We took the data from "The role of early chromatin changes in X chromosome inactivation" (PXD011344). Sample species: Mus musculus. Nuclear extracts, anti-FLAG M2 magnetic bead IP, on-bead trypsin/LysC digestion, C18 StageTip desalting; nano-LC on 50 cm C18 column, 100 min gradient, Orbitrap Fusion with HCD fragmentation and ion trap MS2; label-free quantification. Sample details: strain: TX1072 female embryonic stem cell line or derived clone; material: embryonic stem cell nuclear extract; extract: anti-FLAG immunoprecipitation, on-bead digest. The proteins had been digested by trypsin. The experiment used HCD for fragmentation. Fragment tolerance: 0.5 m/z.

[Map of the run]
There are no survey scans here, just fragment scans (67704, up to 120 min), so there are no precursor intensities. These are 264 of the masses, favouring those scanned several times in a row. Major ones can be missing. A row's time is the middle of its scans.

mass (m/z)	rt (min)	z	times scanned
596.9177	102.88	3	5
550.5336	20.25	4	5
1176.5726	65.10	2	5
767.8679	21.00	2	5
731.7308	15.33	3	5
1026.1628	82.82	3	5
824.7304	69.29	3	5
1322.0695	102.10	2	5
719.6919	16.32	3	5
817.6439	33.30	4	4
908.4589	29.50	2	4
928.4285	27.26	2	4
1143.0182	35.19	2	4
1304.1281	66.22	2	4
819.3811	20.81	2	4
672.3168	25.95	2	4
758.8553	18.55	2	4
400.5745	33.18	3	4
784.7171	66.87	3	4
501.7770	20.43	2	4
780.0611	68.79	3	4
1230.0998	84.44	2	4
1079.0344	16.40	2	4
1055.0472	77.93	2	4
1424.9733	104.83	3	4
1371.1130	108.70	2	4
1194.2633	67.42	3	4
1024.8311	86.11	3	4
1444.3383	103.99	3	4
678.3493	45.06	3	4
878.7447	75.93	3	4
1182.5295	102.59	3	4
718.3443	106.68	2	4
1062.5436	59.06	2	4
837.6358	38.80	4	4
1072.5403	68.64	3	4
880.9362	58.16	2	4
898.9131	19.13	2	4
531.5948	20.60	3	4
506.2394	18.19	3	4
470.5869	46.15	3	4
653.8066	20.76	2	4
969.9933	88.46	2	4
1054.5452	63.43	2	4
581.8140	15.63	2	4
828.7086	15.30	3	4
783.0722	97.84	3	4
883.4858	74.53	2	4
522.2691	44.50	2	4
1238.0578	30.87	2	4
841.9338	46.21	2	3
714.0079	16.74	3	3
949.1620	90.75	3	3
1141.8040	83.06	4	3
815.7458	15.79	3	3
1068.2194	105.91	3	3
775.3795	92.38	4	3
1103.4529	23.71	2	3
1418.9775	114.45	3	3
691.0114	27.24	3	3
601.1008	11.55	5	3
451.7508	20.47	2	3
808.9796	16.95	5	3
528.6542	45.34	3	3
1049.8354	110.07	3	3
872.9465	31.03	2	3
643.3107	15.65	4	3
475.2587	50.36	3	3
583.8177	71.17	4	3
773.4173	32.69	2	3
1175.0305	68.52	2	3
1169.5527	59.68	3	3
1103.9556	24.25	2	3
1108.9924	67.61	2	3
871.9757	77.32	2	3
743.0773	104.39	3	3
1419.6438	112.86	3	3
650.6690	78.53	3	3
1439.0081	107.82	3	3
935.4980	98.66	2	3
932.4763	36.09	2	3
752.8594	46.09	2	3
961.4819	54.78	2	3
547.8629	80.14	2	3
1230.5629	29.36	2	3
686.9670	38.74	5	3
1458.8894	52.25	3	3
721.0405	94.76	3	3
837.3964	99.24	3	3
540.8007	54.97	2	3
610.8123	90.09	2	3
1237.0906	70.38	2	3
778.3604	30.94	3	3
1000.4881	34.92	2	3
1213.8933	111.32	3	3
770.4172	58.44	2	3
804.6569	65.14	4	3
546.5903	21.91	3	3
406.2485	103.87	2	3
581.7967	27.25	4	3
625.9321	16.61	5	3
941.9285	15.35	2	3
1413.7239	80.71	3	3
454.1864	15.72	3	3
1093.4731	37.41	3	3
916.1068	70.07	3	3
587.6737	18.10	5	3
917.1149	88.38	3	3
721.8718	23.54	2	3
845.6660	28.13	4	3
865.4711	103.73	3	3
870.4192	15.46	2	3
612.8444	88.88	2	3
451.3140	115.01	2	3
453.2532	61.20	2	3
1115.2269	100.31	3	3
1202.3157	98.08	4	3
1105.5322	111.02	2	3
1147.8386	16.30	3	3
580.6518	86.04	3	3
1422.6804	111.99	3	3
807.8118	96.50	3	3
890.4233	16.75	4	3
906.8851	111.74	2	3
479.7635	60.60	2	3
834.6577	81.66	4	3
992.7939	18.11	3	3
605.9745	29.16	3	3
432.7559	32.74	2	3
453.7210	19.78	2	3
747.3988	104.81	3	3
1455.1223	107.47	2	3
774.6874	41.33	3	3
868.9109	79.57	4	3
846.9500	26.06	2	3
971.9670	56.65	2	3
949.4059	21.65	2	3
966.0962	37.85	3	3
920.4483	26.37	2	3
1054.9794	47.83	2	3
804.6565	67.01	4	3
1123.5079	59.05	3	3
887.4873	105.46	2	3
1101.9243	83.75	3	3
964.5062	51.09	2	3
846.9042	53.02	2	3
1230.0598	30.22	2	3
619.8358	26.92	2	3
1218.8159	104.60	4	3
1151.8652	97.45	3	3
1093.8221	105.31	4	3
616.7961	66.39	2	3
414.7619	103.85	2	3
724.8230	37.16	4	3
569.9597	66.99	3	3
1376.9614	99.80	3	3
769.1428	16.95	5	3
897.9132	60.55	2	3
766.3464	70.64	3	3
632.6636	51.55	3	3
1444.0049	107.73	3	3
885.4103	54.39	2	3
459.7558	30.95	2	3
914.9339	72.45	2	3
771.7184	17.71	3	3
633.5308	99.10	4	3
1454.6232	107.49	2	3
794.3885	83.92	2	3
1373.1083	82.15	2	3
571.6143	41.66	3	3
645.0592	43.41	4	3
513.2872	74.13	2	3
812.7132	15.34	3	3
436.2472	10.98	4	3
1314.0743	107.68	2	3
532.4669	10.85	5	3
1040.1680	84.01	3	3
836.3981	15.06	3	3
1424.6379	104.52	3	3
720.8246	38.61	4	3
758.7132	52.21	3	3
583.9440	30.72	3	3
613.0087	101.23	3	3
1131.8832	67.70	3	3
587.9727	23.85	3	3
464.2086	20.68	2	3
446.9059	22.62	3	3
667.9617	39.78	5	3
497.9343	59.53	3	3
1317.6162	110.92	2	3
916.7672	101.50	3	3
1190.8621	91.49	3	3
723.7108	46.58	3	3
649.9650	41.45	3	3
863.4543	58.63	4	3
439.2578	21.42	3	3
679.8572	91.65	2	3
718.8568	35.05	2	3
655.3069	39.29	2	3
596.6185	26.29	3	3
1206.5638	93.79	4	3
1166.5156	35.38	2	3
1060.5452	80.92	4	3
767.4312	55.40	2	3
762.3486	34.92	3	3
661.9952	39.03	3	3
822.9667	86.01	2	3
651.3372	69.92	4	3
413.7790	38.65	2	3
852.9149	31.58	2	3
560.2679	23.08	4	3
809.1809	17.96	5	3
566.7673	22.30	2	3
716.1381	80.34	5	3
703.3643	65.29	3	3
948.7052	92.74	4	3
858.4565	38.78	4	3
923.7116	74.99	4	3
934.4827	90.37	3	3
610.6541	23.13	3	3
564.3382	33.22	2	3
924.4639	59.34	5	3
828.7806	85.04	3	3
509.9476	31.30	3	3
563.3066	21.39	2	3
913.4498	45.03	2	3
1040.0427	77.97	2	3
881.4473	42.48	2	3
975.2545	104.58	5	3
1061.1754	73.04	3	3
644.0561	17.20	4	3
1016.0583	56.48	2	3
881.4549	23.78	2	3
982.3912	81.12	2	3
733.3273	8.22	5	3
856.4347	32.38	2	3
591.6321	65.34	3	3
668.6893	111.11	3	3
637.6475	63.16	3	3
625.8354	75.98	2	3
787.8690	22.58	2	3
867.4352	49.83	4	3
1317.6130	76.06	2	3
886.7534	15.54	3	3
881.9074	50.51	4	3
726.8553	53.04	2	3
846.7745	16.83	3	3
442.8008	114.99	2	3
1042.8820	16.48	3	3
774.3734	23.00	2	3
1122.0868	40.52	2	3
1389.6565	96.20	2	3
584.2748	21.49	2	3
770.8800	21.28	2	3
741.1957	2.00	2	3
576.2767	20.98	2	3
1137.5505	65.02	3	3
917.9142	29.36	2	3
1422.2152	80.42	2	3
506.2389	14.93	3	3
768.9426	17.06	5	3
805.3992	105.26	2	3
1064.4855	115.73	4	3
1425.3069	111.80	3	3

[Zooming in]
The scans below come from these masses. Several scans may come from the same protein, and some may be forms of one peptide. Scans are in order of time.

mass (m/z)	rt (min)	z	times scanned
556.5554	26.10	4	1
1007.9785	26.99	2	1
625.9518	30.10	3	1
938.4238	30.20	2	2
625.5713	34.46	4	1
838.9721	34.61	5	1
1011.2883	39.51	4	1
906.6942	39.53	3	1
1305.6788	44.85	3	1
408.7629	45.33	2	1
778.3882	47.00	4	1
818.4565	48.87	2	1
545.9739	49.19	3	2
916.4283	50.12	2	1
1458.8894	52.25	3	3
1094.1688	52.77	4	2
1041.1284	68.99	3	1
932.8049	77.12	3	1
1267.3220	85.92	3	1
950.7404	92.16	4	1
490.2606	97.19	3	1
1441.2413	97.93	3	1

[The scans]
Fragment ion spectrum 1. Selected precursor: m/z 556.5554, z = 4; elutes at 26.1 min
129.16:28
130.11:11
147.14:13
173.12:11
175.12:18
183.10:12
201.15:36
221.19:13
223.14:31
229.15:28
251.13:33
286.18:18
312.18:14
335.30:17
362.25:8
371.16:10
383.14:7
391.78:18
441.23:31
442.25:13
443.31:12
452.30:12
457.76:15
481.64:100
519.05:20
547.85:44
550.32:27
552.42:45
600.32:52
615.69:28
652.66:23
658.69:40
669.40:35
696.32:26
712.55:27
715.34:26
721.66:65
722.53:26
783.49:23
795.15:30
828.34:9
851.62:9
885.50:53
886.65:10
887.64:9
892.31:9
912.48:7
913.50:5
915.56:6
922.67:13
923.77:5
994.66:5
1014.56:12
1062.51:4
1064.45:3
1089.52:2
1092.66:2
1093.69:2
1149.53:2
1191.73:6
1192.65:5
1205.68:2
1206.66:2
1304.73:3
Call: HLEAALVKRPNPDILDHER
Confidence: 0.99
Alternative assignments: none
Interpreted peaks:
y1	175.12
y3^2+	221.19
a2	223.14
b2	251.13
y2-H2O	286.18
y5^2+	335.30
b3-H2O	362.25
y6^2+	391.78
y3	441.23
y3 iso1	442.25
b13^3+	481.64
b14^3+	519.05
prec-H2O^4+	552.42
b11^2+ or y16^3+	615.69
y17^3+	658.69
y5	669.40
y18^3+	696.32
b13-H2O^2+	712.55
b13^2+	721.66
y13^2+	795.15
y14^2+	851.62
b16^2+	892.31
y16^2+	922.67
y8	994.66
y10	1205.68
y10 iso1	1206.66

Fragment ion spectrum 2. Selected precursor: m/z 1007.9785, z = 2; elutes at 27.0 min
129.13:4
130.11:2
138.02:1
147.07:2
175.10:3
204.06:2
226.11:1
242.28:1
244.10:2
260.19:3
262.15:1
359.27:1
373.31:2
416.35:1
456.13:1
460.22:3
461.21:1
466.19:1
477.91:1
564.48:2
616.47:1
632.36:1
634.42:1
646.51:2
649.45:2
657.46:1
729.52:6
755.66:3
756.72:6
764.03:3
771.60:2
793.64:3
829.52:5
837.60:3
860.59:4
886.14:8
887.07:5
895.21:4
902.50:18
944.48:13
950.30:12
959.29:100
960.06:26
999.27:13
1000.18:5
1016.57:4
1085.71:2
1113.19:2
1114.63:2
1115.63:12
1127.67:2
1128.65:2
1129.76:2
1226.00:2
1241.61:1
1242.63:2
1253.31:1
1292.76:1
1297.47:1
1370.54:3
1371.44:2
Call: DKFS(+79.97)PTQDRPESSTVLK
Confidence: 0.85
Alternative assignments: DKFSPT(+79.97)QDRPESSTVLK (0.10)
Interpreted peaks (best match):
y1-H2O	129.13
y2	260.19
b3-H2O	373.31
y14-H3PO4^2+	764.03
b15-H3PO4^2+	829.52
y15-H3PO4^2+	837.60
y8	860.59
b16-H3PO4^2+	886.14
y16^2+	950.30
prec-H3PO4^2+	959.29
y9	1016.57
b12-H3PO4	1370.54
b12-H3PO4 iso1	1371.44

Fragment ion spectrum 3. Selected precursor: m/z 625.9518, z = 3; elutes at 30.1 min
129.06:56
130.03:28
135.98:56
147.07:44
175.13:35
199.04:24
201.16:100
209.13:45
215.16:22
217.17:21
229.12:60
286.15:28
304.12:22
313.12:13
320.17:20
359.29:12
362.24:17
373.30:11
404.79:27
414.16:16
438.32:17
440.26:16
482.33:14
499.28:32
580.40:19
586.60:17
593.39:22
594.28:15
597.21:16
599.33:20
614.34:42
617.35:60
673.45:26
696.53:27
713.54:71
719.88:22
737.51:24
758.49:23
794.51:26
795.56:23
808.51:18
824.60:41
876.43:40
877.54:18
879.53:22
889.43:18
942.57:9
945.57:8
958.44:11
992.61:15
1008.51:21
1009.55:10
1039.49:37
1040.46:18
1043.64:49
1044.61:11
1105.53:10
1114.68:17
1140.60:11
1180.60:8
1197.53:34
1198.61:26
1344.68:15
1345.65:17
Call: VESSEFGTYYVDHTNK
Confidence: 0.99
Alternative assignments: none
Interpreted peaks:
y1-H2O	129.06
immonium Y	135.98
y1	147.07
a2	201.16
b2	229.12
y3	362.24
y4	499.28
y10^2+	599.33
y5	614.34
y6	713.54
y12^2+	737.51
b14^2+	808.51
y14^2+	824.60
y7	876.43
y7 iso1	877.54
y8	1039.49
y8 iso1	1040.46
y9	1140.60
y10	1197.53
y10 iso1	1198.61
y11	1344.68

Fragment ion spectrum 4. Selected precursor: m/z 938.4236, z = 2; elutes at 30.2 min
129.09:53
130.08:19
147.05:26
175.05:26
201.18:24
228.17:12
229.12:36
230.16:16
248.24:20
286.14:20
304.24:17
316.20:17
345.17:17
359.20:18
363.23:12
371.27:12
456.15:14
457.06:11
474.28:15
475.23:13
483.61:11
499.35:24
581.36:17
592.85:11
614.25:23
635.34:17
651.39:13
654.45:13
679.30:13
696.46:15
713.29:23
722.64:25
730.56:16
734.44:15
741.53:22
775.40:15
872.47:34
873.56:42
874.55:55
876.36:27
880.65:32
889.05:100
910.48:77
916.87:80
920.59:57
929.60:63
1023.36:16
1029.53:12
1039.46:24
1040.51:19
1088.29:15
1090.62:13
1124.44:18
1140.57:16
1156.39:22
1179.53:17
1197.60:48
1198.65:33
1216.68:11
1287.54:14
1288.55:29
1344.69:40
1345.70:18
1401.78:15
The same neutral mass as scan 3, at another charge and at about the same time. Recurring here: scan 3's y4, y5, y6, y7, y8, y9, y10 and y11.
Call: VESSEFGTYYVDHTNK
Confidence: 0.99
Alternative assignments: none
Interpreted peaks:
y1-H2O	129.09
y1	147.05
a2	201.18
b2	229.12
b3	316.20
y3-NH3	345.17
y4	499.35
y5	614.25
b6	679.30
y6	713.29
y7	876.36
y15^2+	889.05
prec-H2O^2+	929.60
y8	1039.46
y8 iso1	1040.51
y9	1140.57
y10-H2O	1179.53
y10	1197.60
y10 iso1	1198.65
y11	1344.69
y11 iso1	1345.70

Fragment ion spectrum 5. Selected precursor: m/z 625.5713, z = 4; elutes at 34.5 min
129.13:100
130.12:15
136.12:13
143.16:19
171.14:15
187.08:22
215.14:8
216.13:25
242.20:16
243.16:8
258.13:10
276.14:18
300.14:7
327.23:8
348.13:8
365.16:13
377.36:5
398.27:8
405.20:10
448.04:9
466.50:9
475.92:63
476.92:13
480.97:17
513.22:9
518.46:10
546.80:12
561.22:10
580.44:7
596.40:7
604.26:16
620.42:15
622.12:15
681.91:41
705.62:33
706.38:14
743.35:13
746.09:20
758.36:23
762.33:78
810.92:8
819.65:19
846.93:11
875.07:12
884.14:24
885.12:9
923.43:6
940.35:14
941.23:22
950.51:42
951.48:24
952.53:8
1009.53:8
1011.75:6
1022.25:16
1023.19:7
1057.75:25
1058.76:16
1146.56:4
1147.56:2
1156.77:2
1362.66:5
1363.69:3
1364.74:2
Call: SKGIAYIEFKSEADAEKNLEEK
Confidence: 0.99
Alternative assignments: none
Interpreted peaks:
y1-H2O	129.13
immonium Y	136.12
b2	216.13
y2-H2O	258.13
y2	276.14
y3	405.20
b13^3+	475.92
y8^2+	480.97
y4	518.46
y14^3+	546.80
b6	620.42
y12^2+ or y17^3+	681.91
y18^3+	705.62
y6-NH3 or y19^3+	743.35
y13^2+	746.09
y20^3+	762.33
y14^2+	819.65
y15-H2O^2+	875.07
y15^2+	884.14
y16^2+	940.35
b9	1009.53
y17^2+	1022.25
y18^2+	1057.75
y10	1146.56
y10 iso1	1147.56
y12	1362.66
y12 iso1	1363.69

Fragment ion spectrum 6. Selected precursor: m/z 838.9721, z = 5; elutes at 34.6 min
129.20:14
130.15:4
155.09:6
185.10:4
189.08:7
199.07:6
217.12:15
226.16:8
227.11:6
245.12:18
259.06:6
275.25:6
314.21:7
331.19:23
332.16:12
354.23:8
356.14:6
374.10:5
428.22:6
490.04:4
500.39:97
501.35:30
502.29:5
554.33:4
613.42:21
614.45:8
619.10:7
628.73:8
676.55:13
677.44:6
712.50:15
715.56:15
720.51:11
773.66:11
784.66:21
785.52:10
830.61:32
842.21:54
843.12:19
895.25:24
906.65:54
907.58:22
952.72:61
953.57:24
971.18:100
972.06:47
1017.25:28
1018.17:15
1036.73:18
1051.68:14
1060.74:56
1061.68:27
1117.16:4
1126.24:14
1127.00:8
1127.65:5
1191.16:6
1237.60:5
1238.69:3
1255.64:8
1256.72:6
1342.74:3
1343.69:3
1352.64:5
Call: KMAPPPKEVEEDSEDEEMSEDEDDSSGEEEVVIPQKK
Confidence: 0.99
Alternative assignments: none
Interpreted peaks:
y1-H2O	129.20
y2	275.25
b3-NH3	314.21
b3	331.19
b4	428.22
b9^2+	490.04
y4	500.39
y4 iso1	501.35
b10^2+	554.33
y5	613.42
y5 iso1	614.45
b11^2+	619.10
y11^2+	628.73
b12^2+	676.55
y6	712.50
y13^2+	715.56
b14^2+	784.66
y15^2+	830.61
b15^2+	842.21
y16^2+	895.25
b16^2+	906.65
y17^2+	952.72
b17^2+	971.18
y18^2+	1017.25
b18^2+	1036.73
y9-H2O or y19-H2O^2+	1051.68
y19^2+	1060.74
y20-H2O^2+	1117.16
y20^2+	1126.24
b30^3+	1127.65
y11-H2O	1237.60
y11	1255.64
y11 iso1	1256.72
y12	1342.74
y12 iso1	1343.69

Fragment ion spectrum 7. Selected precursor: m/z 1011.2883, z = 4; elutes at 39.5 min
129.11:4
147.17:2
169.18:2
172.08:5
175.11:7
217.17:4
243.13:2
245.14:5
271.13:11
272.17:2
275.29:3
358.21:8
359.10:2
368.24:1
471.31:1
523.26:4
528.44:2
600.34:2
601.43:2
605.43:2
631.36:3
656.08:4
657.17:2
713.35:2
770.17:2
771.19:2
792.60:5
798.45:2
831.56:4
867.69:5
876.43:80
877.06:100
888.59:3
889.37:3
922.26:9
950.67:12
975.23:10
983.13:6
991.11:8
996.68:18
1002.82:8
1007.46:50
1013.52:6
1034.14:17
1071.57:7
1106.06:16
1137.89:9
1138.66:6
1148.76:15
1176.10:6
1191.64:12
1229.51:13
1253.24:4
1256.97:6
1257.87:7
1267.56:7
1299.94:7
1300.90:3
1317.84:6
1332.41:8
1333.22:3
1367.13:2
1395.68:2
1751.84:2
Call: LMLLEKDVNPGAKEETPGQRPVVTETHQLAELNEKK
Confidence: 0.99
Alternative assignments: none
Interpreted peaks:
y1-H2O	129.11
y1	147.17
a2	217.17
b2	245.14
y2	275.29
b3	358.21
b3 iso1	359.10
b4	471.31
b5	600.34
y5	631.36
y11^2+	656.08
b14^2+	770.17
y21^3+	792.60
y7	831.56
y17^2+ or y27^3+	996.68
y30^3+	1106.06
y20^2+	1137.89
y31^3+	1148.76
y10-H2O or y32^3+	1191.64
b16-NH3	1751.84

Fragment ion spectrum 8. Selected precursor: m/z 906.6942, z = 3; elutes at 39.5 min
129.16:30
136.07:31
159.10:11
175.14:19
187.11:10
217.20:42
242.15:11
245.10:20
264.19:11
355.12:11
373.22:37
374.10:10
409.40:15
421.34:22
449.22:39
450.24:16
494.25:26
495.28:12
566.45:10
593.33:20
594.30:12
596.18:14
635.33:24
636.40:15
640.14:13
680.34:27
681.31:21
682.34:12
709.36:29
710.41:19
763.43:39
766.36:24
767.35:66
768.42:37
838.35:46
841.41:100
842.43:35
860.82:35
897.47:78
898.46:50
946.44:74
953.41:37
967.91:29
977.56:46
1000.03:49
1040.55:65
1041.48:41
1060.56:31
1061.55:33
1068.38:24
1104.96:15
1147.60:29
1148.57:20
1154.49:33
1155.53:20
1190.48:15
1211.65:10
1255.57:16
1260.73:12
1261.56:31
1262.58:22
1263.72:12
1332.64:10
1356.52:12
Call: RYEPYGMYSDDDANSDASSVCSER via the M+1 peak
Confidence: 0.65
Alternative assignments: RYEPYGMYSDDDAN(+0.98)SDASSVCSER (0.20)
Interpreted peaks (best match):
a1	129.16
immonium Y	136.07
y1	175.14
b5^2+	355.12
y3-H2O	373.22
y3-H2O iso1	374.10
b3	449.22
b3 iso1	450.24
y4	494.25
y5	593.33
y6	680.34
b5	709.36
b6	766.36
y7	767.35
y7 iso1	768.42
y8	838.35
b7	897.47
b7 iso1	898.46
y9	953.41
y10	1040.55
y10 iso1	1041.48
b8	1060.56
b9	1147.60
b9 iso1	1148.57
y11	1154.49
y11 iso1	1155.53
y22-H2O^2+	1190.48

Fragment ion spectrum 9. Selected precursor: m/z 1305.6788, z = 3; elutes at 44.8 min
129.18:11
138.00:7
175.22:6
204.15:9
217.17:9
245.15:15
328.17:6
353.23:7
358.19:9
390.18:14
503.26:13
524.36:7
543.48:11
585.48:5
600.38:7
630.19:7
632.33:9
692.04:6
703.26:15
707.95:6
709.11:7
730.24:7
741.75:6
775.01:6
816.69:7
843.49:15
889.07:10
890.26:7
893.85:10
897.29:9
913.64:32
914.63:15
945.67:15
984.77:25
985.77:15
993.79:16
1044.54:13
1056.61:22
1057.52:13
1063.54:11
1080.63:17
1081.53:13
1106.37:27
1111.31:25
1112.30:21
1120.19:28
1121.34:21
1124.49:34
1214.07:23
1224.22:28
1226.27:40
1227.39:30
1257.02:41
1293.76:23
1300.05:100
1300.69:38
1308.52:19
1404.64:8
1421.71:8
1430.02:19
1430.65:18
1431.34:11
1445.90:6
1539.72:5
Call: LMLLEKDVNPGAKEETPGQ(+0.98)RPVVTETHQLAELNEK
Confidence: 0.15
Alternative assignments: LMLLEKDVN(+0.98)PGAKEETPGQRPVVTETHQLAELNEK (0.10); LMLLEKDVNPGAKEETPGQRPVVTETHQ(+0.98)LAELNEK (0.10)
Interpreted peaks (best match):
y1-H2O	129.18
a2	217.17
b2	245.15
b3	358.19
y3	390.18
y4	503.26
b5	600.38
y5	632.33
y6	703.26
y7	816.69
b7	843.49
b26^3+	945.67
b9	1056.61
b9 iso1	1057.52
y9-H2O or y29^3+	1063.54
y20^2+	1124.49
b33^3+	1214.07
b34^3+	1257.02
b24-H2O^2+ or y11-H2O	1293.76
prec-H2O^3+	1300.05
y26^2+	1430.65

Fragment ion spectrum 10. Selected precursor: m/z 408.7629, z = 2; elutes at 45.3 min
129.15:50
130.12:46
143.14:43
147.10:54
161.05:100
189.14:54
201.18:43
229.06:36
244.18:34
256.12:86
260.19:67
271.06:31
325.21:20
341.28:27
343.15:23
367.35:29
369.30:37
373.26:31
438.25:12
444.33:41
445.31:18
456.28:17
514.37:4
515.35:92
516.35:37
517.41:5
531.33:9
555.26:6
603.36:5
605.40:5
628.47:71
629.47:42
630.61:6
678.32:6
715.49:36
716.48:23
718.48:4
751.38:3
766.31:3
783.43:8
Call: TSLAALLK
Confidence: 0.99
Alternative assignments: none
Interpreted peaks:
y1-H2O	129.15
y1	147.10
a2	161.05
b2	189.14
y2	260.19
y3 or b4	373.26
y4	444.33
y5	515.35
y5 iso1	516.35
y6	628.47
y7	715.49

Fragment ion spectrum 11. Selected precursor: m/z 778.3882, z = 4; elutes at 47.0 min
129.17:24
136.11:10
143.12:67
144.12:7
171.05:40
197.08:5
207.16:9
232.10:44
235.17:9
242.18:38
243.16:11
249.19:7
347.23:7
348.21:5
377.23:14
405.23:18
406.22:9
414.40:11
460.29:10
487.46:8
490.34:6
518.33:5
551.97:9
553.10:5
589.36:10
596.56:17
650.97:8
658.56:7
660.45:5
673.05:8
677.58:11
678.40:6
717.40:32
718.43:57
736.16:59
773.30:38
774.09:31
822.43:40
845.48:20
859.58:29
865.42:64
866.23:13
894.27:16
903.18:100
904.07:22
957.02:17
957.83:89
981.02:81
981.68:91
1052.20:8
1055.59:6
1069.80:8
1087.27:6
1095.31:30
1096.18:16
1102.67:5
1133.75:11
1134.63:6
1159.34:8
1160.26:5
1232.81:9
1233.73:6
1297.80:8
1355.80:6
Call: GIAYIEFKSEADAEKNLEEKQGAEIDGR
Confidence: 0.99
Alternative assignments: none
Interpreted peaks:
immonium Y	136.11
a2	143.12
b2	171.05
y2	232.10
b3	242.18
y3	347.23
a4	377.23
b4	405.23
y4	460.29
y9^2+	487.46
a5	490.34
b5	518.33
y10^2+ or b15^3+	551.97
y5	589.36
y16^3+ or b11-H2O^2+	596.56
y18^3+	658.56
y6	660.45
y12^2+	673.05
y7	717.40
y22^3+	822.43
y8	845.48
y23^3+	865.42
y16^2+	894.27
y24^3+	903.18
y26^3+	981.02
b19^2+	1069.80
y20^2+	1095.31
y10	1102.67
b20^2+	1133.75
y21^2+	1159.34
y22^2+	1232.81

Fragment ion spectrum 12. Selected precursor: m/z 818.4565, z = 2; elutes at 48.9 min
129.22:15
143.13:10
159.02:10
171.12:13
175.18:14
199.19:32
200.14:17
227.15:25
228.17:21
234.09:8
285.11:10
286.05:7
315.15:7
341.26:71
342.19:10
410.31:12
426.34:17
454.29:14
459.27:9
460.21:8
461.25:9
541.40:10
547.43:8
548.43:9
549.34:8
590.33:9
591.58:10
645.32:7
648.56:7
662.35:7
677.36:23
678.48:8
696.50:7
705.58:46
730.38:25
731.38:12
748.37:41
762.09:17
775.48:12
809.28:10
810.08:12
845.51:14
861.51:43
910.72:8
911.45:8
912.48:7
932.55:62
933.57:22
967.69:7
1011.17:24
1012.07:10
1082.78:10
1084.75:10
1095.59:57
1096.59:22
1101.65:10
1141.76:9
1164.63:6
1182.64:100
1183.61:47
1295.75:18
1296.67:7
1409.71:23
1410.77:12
Call: IINISYALASEASKR
Confidence: 0.99
Alternative assignments: none
Interpreted peaks:
y1	175.18
a2	199.19
b2	227.15
b3	341.26
a4	426.34
b4	454.29
y4	461.25
b5	541.40
y10^2+	548.43
y5	590.33
y12^2+	648.56
y6	677.36
y6 iso1	678.48
y13-H2O^2+	696.50
y13^2+	705.58
y7-H2O	730.38
y7	748.37
y14^2+	762.09
b7	775.48
prec-H2O^2+	809.28
y8	861.51
y9	932.55
y9 iso1	933.57
y10	1095.59
y10 iso1	1096.59
y11-H2O	1164.63
y11	1182.64
y11 iso1	1183.61
y12	1295.75
y12 iso1	1296.67
y13	1409.71
y13 iso1	1410.77

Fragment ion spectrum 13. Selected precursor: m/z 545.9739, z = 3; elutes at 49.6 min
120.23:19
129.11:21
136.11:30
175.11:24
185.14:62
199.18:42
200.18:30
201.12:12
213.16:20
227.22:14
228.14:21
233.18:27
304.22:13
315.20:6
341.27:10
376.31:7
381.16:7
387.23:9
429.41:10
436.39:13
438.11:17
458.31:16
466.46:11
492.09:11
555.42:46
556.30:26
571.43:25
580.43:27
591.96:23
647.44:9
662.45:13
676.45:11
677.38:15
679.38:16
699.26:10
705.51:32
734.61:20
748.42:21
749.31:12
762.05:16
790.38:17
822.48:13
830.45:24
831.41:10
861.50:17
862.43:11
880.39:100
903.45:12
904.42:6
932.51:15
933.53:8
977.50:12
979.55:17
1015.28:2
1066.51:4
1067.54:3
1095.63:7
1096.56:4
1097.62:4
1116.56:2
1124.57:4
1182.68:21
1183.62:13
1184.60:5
The same neutral mass as scan 12, at another charge. The peaks in common include that scan's y6, y7, y8, y9, y10, y11, y13^2+ and y14^2+.
Call: IINISYALASEASKR
Confidence: 0.99
Alternative assignments: none
Interpreted peaks:
immonium Y	136.11
y1	175.11
a2	199.18
b2	227.22
b3	341.27
y11^2+	591.96
a6	676.45
y6	677.38
y13^2+	705.51
y7	748.42
y7 iso1	749.31
y14^2+	762.05
y8	861.50
y8 iso1	862.43
y9	932.51
y9 iso1	933.53
y10	1095.63
y10 iso1	1096.56
y11	1182.68
y11 iso1	1183.62

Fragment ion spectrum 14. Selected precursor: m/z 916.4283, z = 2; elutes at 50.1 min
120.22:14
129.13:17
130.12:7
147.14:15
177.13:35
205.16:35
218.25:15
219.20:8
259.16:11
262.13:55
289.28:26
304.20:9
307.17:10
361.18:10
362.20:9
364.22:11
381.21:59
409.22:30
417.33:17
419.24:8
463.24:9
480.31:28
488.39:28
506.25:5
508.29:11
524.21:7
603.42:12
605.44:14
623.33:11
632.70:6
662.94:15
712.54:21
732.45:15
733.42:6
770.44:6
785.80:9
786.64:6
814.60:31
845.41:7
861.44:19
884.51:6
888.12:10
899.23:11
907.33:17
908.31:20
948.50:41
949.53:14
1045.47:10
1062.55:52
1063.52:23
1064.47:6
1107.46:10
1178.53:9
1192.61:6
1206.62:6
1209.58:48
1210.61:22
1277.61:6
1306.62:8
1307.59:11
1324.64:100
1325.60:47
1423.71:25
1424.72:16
Call: GFGFVDFNSEEDAKAAK
Confidence: 0.99
Alternative assignments: none
Interpreted peaks:
immonium F	120.22
y1-H2O	129.13
y1	147.14
a2	177.13
b2	205.16
y2	218.25
b3	262.13
y3	289.28
a4	381.21
b4	409.22
y4	417.33
a5	480.31
y5	488.39
b5	508.29
y6	603.42
y11^2+ or b6-H2O	605.44
b6	623.33
y12^2+	662.94
y13^2+	712.54
y7	732.45
y7 iso1	733.42
b7	770.44
y15^2+	814.60
y8	861.44
b8	884.51
y16^2+	888.12
prec-H2O^2+	907.33
y9	948.50
y9 iso1	949.53
y10-NH3	1045.47
y10	1062.55
y10 iso1	1063.52
y11-NH3	1192.61
y11	1209.58
y11 iso1	1210.61
y12-H2O	1306.62
y12-NH3	1307.59
y12	1324.64
y12 iso1	1325.60
y13	1423.71
y13 iso1	1424.72

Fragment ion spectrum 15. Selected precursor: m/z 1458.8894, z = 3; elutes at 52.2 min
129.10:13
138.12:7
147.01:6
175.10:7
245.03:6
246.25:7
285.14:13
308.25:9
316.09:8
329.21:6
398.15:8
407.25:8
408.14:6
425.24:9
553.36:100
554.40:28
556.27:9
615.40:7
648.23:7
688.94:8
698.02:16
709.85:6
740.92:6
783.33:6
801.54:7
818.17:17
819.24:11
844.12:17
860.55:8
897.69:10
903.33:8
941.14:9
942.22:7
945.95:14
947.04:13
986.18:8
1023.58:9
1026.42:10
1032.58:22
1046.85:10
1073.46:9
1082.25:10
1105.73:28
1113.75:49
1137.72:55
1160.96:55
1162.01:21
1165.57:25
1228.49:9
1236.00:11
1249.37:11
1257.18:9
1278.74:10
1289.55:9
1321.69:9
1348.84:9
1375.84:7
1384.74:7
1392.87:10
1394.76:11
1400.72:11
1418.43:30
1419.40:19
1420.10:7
Call: NAKKEDSDEDEDEEDEDDSDEDEDDEEEDEFEPPIVK via the M+1 peak
Confidence: 0.50
Alternative assignments: N(+0.98)AKKEDSDEDEDEEDEDDSDEDEDDEEEDEFEPPIVK (0.10)
Interpreted peaks (best match):
y1-H2O	129.10
y1	147.01
y2	246.25
b4-NH3	425.24
y5	553.36
y5 iso1	554.40
b12^2+	688.94
b14^2+	818.17
y17^2+	1032.58
y9	1073.46

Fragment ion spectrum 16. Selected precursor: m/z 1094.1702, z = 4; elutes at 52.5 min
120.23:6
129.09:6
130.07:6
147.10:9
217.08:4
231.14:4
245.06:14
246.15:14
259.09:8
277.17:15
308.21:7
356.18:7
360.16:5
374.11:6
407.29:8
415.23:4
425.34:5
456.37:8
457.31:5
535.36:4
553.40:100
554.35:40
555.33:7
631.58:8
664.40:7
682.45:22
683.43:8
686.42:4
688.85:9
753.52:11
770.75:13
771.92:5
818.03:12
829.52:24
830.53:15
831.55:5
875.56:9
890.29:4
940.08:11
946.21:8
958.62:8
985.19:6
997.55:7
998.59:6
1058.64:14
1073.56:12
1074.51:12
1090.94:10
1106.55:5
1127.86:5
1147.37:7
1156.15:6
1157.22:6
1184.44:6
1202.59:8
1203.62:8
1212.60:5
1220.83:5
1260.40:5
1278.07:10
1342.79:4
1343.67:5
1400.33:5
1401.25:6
Call: NAKKEDSDEDEDEEDEDDSDEDEDDEEEDEFEPPIVK
Confidence: 0.99
Alternative assignments: none
Interpreted peaks:
immonium F	120.23
y1-H2O	129.09
y1	147.10
y2	246.15
y5^2+ or b5-H2O^2+	277.17
y7^2+	415.23
b4-NH3	425.34
y4	456.37
y5-H2O	535.36
y5	553.40
y5 iso1	554.35
b11^2+	631.58
y6-H2O	664.40
y6	682.45
y6 iso1	683.43
b6	686.42
b12^2+	688.85
b13^2+	753.52
b14^2+	818.03
y7	829.52
y7 iso1	830.53
b15^2+	875.56
b16^2+	940.08
y8	958.62
b17^2+	997.55
y9	1073.56
b20^2+	1156.15
y10	1202.59
b22^2+	1278.07

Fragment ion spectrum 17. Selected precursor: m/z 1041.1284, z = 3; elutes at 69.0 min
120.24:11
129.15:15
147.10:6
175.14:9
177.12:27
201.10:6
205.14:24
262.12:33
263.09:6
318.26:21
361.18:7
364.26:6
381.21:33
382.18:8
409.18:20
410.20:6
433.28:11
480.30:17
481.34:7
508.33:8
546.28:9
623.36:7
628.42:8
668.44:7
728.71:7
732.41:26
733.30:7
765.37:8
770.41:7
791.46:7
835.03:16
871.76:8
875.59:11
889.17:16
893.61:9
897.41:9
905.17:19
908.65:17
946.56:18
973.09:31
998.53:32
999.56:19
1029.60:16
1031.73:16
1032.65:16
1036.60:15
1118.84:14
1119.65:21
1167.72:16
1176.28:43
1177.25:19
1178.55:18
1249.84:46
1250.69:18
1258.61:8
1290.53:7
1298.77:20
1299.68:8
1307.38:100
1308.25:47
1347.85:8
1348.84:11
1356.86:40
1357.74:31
Call: GFGFVDFNSEEDAKAAKEAMEDGEIDGNK via the M+1 peak
Confidence: 0.65
Alternative assignments: GFGFVDFN(+0.98)SEEDAKAAKEAMEDGEIDGNK (0.20)
Interpreted peaks (best match):
immonium F	120.24
y1-H2O	129.15
y1	147.10
a2	177.12
b2	205.14
b3	262.12
y3	318.26
a4	381.21
b4	409.18
b4 iso1	410.20
y4	433.28
a5	480.30
b5	508.33
y5	546.28
b6	623.36
y7	732.41
y7 iso1	733.30
b7	770.41
y24^3+	871.76
y17^2+	889.17
y25^3+	905.17
y18^2+	946.56
y27^3+	973.09
b19-H2O^2+	998.53
y21^2+	1118.84
y22^2+	1176.28
y11	1178.55
y23^2+	1249.84
y12-NH3	1290.53
y24^2+	1307.38
y25-H2O^2+	1347.85
y25^2+	1356.86

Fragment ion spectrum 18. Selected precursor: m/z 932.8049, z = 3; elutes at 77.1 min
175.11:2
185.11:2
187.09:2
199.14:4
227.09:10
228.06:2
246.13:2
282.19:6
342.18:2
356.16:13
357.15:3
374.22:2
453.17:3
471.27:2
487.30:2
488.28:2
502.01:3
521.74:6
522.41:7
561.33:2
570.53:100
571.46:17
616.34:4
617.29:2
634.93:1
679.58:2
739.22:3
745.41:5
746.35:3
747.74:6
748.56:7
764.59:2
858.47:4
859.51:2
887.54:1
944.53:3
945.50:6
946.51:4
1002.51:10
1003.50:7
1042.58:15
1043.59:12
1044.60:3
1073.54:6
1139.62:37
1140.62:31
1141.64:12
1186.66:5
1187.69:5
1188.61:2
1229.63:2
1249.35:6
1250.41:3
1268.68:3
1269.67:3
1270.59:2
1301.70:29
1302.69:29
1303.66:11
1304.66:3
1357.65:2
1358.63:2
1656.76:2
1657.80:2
Call: VSIPERYVELDPEEPPSLEELQAR via the M+1 peak
Confidence: 0.55
Alternative assignments: none
Interpreted peaks:
y1	175.11
b2	187.09
b4^2+	199.14
y2	246.13
b3-H2O	282.19
y3-H2O	356.16
y3-H2O iso1	357.15
y3	374.22
y4	487.30
y9^2+	521.74
y10^2+	570.53
y5	616.34
y5 iso1	617.29
y6	745.41
y6 iso1	746.35
y13^2+	747.74
y7	858.47
y7 iso1	859.51
b8	944.53
y8	945.50
y8 iso1	946.51
y9	1042.58
y9 iso1	1043.59
b9	1073.54
y10	1139.62
y10 iso1	1140.62
b10	1186.66
b10 iso1	1187.69
y11	1268.68
y11 iso1	1269.67
b11	1301.70
b11 iso1	1302.69
b14	1656.76
b14 iso1	1657.80

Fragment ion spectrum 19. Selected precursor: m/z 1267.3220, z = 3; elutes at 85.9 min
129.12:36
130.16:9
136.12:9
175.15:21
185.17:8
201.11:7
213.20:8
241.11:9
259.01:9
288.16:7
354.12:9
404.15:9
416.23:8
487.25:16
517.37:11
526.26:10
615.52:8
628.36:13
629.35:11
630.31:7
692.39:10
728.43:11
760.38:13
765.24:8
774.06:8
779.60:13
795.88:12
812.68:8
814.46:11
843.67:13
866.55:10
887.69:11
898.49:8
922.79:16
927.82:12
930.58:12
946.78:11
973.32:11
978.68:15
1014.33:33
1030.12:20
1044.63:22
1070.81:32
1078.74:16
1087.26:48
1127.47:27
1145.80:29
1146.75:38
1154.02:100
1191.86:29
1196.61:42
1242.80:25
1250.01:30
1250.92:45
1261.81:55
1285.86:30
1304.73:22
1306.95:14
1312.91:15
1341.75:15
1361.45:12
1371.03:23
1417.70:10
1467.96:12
Call: IVKPNGEKPDEFESGISQ(+0.98)ALLELEMNSDLKAQLR
Confidence: 0.60
Alternative assignments: IVKPNGEKPDEFESGISQALLELEMNSDLKAQLR via the M+1 peak (0.15)
Interpreted peaks (best match):
y1	175.15
a2	185.17
b2	213.20
y2	288.16
y3	416.23
y4	487.25
y5	615.52
y6	728.43
y13^2+	774.06
b15^2+	814.46
y7	843.67
b8	866.55
y16^2+	922.79
y8	930.58
y25^3+	946.78
b19^2+	1014.33
y9	1044.63
b20^2+	1070.81
y19^2+	1087.26
b21^2+	1127.47
y31^3+	1154.02
y32^3+	1196.61
y11	1304.73
y12	1417.70
y26^2+	1467.96

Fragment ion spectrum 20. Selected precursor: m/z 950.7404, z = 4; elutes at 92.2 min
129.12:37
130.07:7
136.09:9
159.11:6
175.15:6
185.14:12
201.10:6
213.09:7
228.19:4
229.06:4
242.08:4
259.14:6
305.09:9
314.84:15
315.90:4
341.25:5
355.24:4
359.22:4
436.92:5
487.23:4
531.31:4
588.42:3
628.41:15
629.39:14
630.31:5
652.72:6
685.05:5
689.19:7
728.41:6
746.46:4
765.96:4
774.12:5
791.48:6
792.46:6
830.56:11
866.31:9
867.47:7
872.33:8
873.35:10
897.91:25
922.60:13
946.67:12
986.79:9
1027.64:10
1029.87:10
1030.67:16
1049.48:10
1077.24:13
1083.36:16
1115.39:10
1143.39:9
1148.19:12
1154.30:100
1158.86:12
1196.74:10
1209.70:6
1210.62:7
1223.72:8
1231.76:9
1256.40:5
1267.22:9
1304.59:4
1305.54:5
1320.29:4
Call: IVKPNGEKPDEFESGISQ(+0.98)ALLELEMNSDLKAQLR
Confidence: 0.50
Alternative assignments: IVKPN(+0.98)GEKPDEFESGISQALLELEMNSDLKAQLR (0.45)
Interpreted peaks (best match):
y1	175.15
a2	185.14
b2	213.09
b6^2+	305.09
b3	341.25
y4	487.23
y10^2+	588.42
y6	728.41
y13^2+	774.12
y14^2+	830.56
b8	866.31
b8 iso1	867.47
y16^2+	922.60
b27^3+ or y17^2+	986.79
y9-NH3	1027.64
y18^2+	1030.67
y20^2+	1115.39
y31^3+	1154.30
y32^3+	1196.74
y22^2+	1223.72
y11	1304.59

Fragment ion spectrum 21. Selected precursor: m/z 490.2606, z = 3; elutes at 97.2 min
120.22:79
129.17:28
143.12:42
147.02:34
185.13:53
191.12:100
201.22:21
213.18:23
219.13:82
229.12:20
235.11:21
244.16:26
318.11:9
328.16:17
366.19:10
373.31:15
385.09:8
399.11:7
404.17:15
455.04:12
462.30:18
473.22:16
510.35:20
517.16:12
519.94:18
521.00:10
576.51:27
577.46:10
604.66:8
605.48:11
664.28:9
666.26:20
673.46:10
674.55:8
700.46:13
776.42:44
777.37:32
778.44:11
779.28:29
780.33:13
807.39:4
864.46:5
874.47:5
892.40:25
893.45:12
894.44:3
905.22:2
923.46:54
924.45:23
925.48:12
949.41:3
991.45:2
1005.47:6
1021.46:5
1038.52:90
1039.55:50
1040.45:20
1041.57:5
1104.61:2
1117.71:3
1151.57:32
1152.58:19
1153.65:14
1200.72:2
Call: FAVLDFCYHLLK
Confidence: 0.99
Alternative assignments: none
Interpreted peaks:
immonium F	120.22
y1-H2O	129.17
y1	147.02
a2	191.12
b2	219.13
b3	318.11
y3	373.31
y7^2+	462.30
y4	510.35
y8^2+	519.94
y9^2+	576.51
b10^2+	605.48
y5	673.46
y6	776.42
y7	923.46
y7 iso1	924.45
y8-NH3	1021.46
y8	1038.52
y8 iso1	1039.55
y9	1151.57
y9 iso1	1152.58

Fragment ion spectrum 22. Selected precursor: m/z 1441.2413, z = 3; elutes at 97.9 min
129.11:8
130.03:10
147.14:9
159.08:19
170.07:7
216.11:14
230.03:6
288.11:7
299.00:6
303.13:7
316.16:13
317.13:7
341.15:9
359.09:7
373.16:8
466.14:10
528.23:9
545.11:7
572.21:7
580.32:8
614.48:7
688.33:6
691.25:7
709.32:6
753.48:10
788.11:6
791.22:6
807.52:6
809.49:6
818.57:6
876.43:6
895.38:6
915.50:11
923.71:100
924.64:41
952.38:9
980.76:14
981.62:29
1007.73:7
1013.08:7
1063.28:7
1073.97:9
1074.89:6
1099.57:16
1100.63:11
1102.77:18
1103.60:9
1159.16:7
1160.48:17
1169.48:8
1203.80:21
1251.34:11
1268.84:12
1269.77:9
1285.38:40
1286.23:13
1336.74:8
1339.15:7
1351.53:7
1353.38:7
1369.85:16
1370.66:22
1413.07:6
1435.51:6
Call: WEGGDSNSDDYDLESDMSN(+0.98)GWDPNEMFKFNEENYGVK
Confidence: 0.85
Alternative assignments: WEGGDSNSDDYDLESDMSNGWDPN(+0.98)EMFKFNEENYGVK (0.05)
Interpreted peaks (best match):
y1-H2O	129.11
y1-NH3	130.03
y1	147.14
immonium W	159.08
a2	288.11
y3	303.13
b2	316.16
b3	373.16
y4	466.14
b5	545.11
y5	580.32
y6-H2O	691.25
y6	709.32
y12^2+	753.48
y15^2+	923.71
y8	952.38
b10	1063.28
y17^2+	1073.97
y9	1099.57
y9 iso1	1100.63
y18^2+	1102.77
y19^2+	1160.48
y20^2+	1203.80
y21^2+	1268.84
prec-H2O^3+	1435.51

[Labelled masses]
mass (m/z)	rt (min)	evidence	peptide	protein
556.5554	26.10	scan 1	HLEAALVKRPNPDILDHER	Srrm2
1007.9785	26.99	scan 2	DKFS(+79.97)PTQDRPESSTVLK (site uncertain)	Srrm2
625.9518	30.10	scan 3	VESSEFGTYYVDHTNK	Sav1
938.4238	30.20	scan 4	VESSEFGTYYVDHTNK	Sav1
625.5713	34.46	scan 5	SKGIAYIEFKSEADAEKNLEEK	Ncl
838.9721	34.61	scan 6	KMAPPPKEVEEDSEDEEMSEDEDDSSGEEEVVIPQKK	Ncl
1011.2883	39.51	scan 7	LMLLEKDVNPGAKEETPGQRPVVTETHQLAELNEKK	Srrm2
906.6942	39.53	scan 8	RYEPYGMYSDDDANSDASSVCSER via the M+1 peak (uncertain)	Clasp1
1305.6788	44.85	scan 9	LMLLEKDVNPGAKEETPGQ(+0.98)RPVVTETHQLAELNEK (only a guess)	Srrm2, if the peptide is right
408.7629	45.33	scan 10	TSLAALLK	Sowahb
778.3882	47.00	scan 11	GIAYIEFKSEADAEKNLEEKQGAEIDGR	Ncl
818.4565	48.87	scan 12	IINISYALASEASKR	Plekha7 (or a close relative)
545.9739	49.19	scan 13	IINISYALASEASKR	Plekha7 (or a close relative)
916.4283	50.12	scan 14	GFGFVDFNSEEDAKAAK	Ncl
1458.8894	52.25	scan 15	NAKKEDSDEDEDEEDEDDSDEDEDDEEEDEFEPPIVK via the M+1 peak (only a guess)	Ncl, if the peptide is right
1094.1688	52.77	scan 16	NAKKEDSDEDEDEEDEDDSDEDEDDEEEDEFEPPIVK	Ncl
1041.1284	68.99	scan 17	GFGFVDFNSEEDAKAAKEAMEDGEIDGNK via the M+1 peak (uncertain)	Ncl
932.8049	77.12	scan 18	VSIPERYVELDPEEPPSLEELQAR via the M+1 peak (uncertain)	Plekha7 (or a close relative), if the peptide is right
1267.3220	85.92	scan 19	IVKPNGEKPDEFESGISQ(+0.98)ALLELEMNSDLKAQLR (uncertain)	Rps7, if the peptide is right
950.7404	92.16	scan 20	IVKPNGEKPDEFESGISQ(+0.98)ALLELEMNSDLKAQLR (site uncertain)	Rps7
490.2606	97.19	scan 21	FAVLDFCYHLLK	Cyfip1
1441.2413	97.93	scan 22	WEGGDSNSDDYDLESDMSN(+0.98)GWDPNEMFKFNEENYGVK (site uncertain)	Atxn2l

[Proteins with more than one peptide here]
- Scans 1, 2 and 7: 3 peptides of Serine/arginine repetitive matrix protein 2 (Srrm2, Q8BTI8). These scans cover residues 44-62, 96-131 and 1148-1164 of its 2703 residues. Scan 9 may belong here too.
- Scans 5, 6, 11, 14, 16 and 17: 6 peptides of Nucleolin (Ncl, P09405). These scans cover residues 16-52, 139-175, 430-459 and 608-636 of its 707 residues. Scan 15 may belong here too.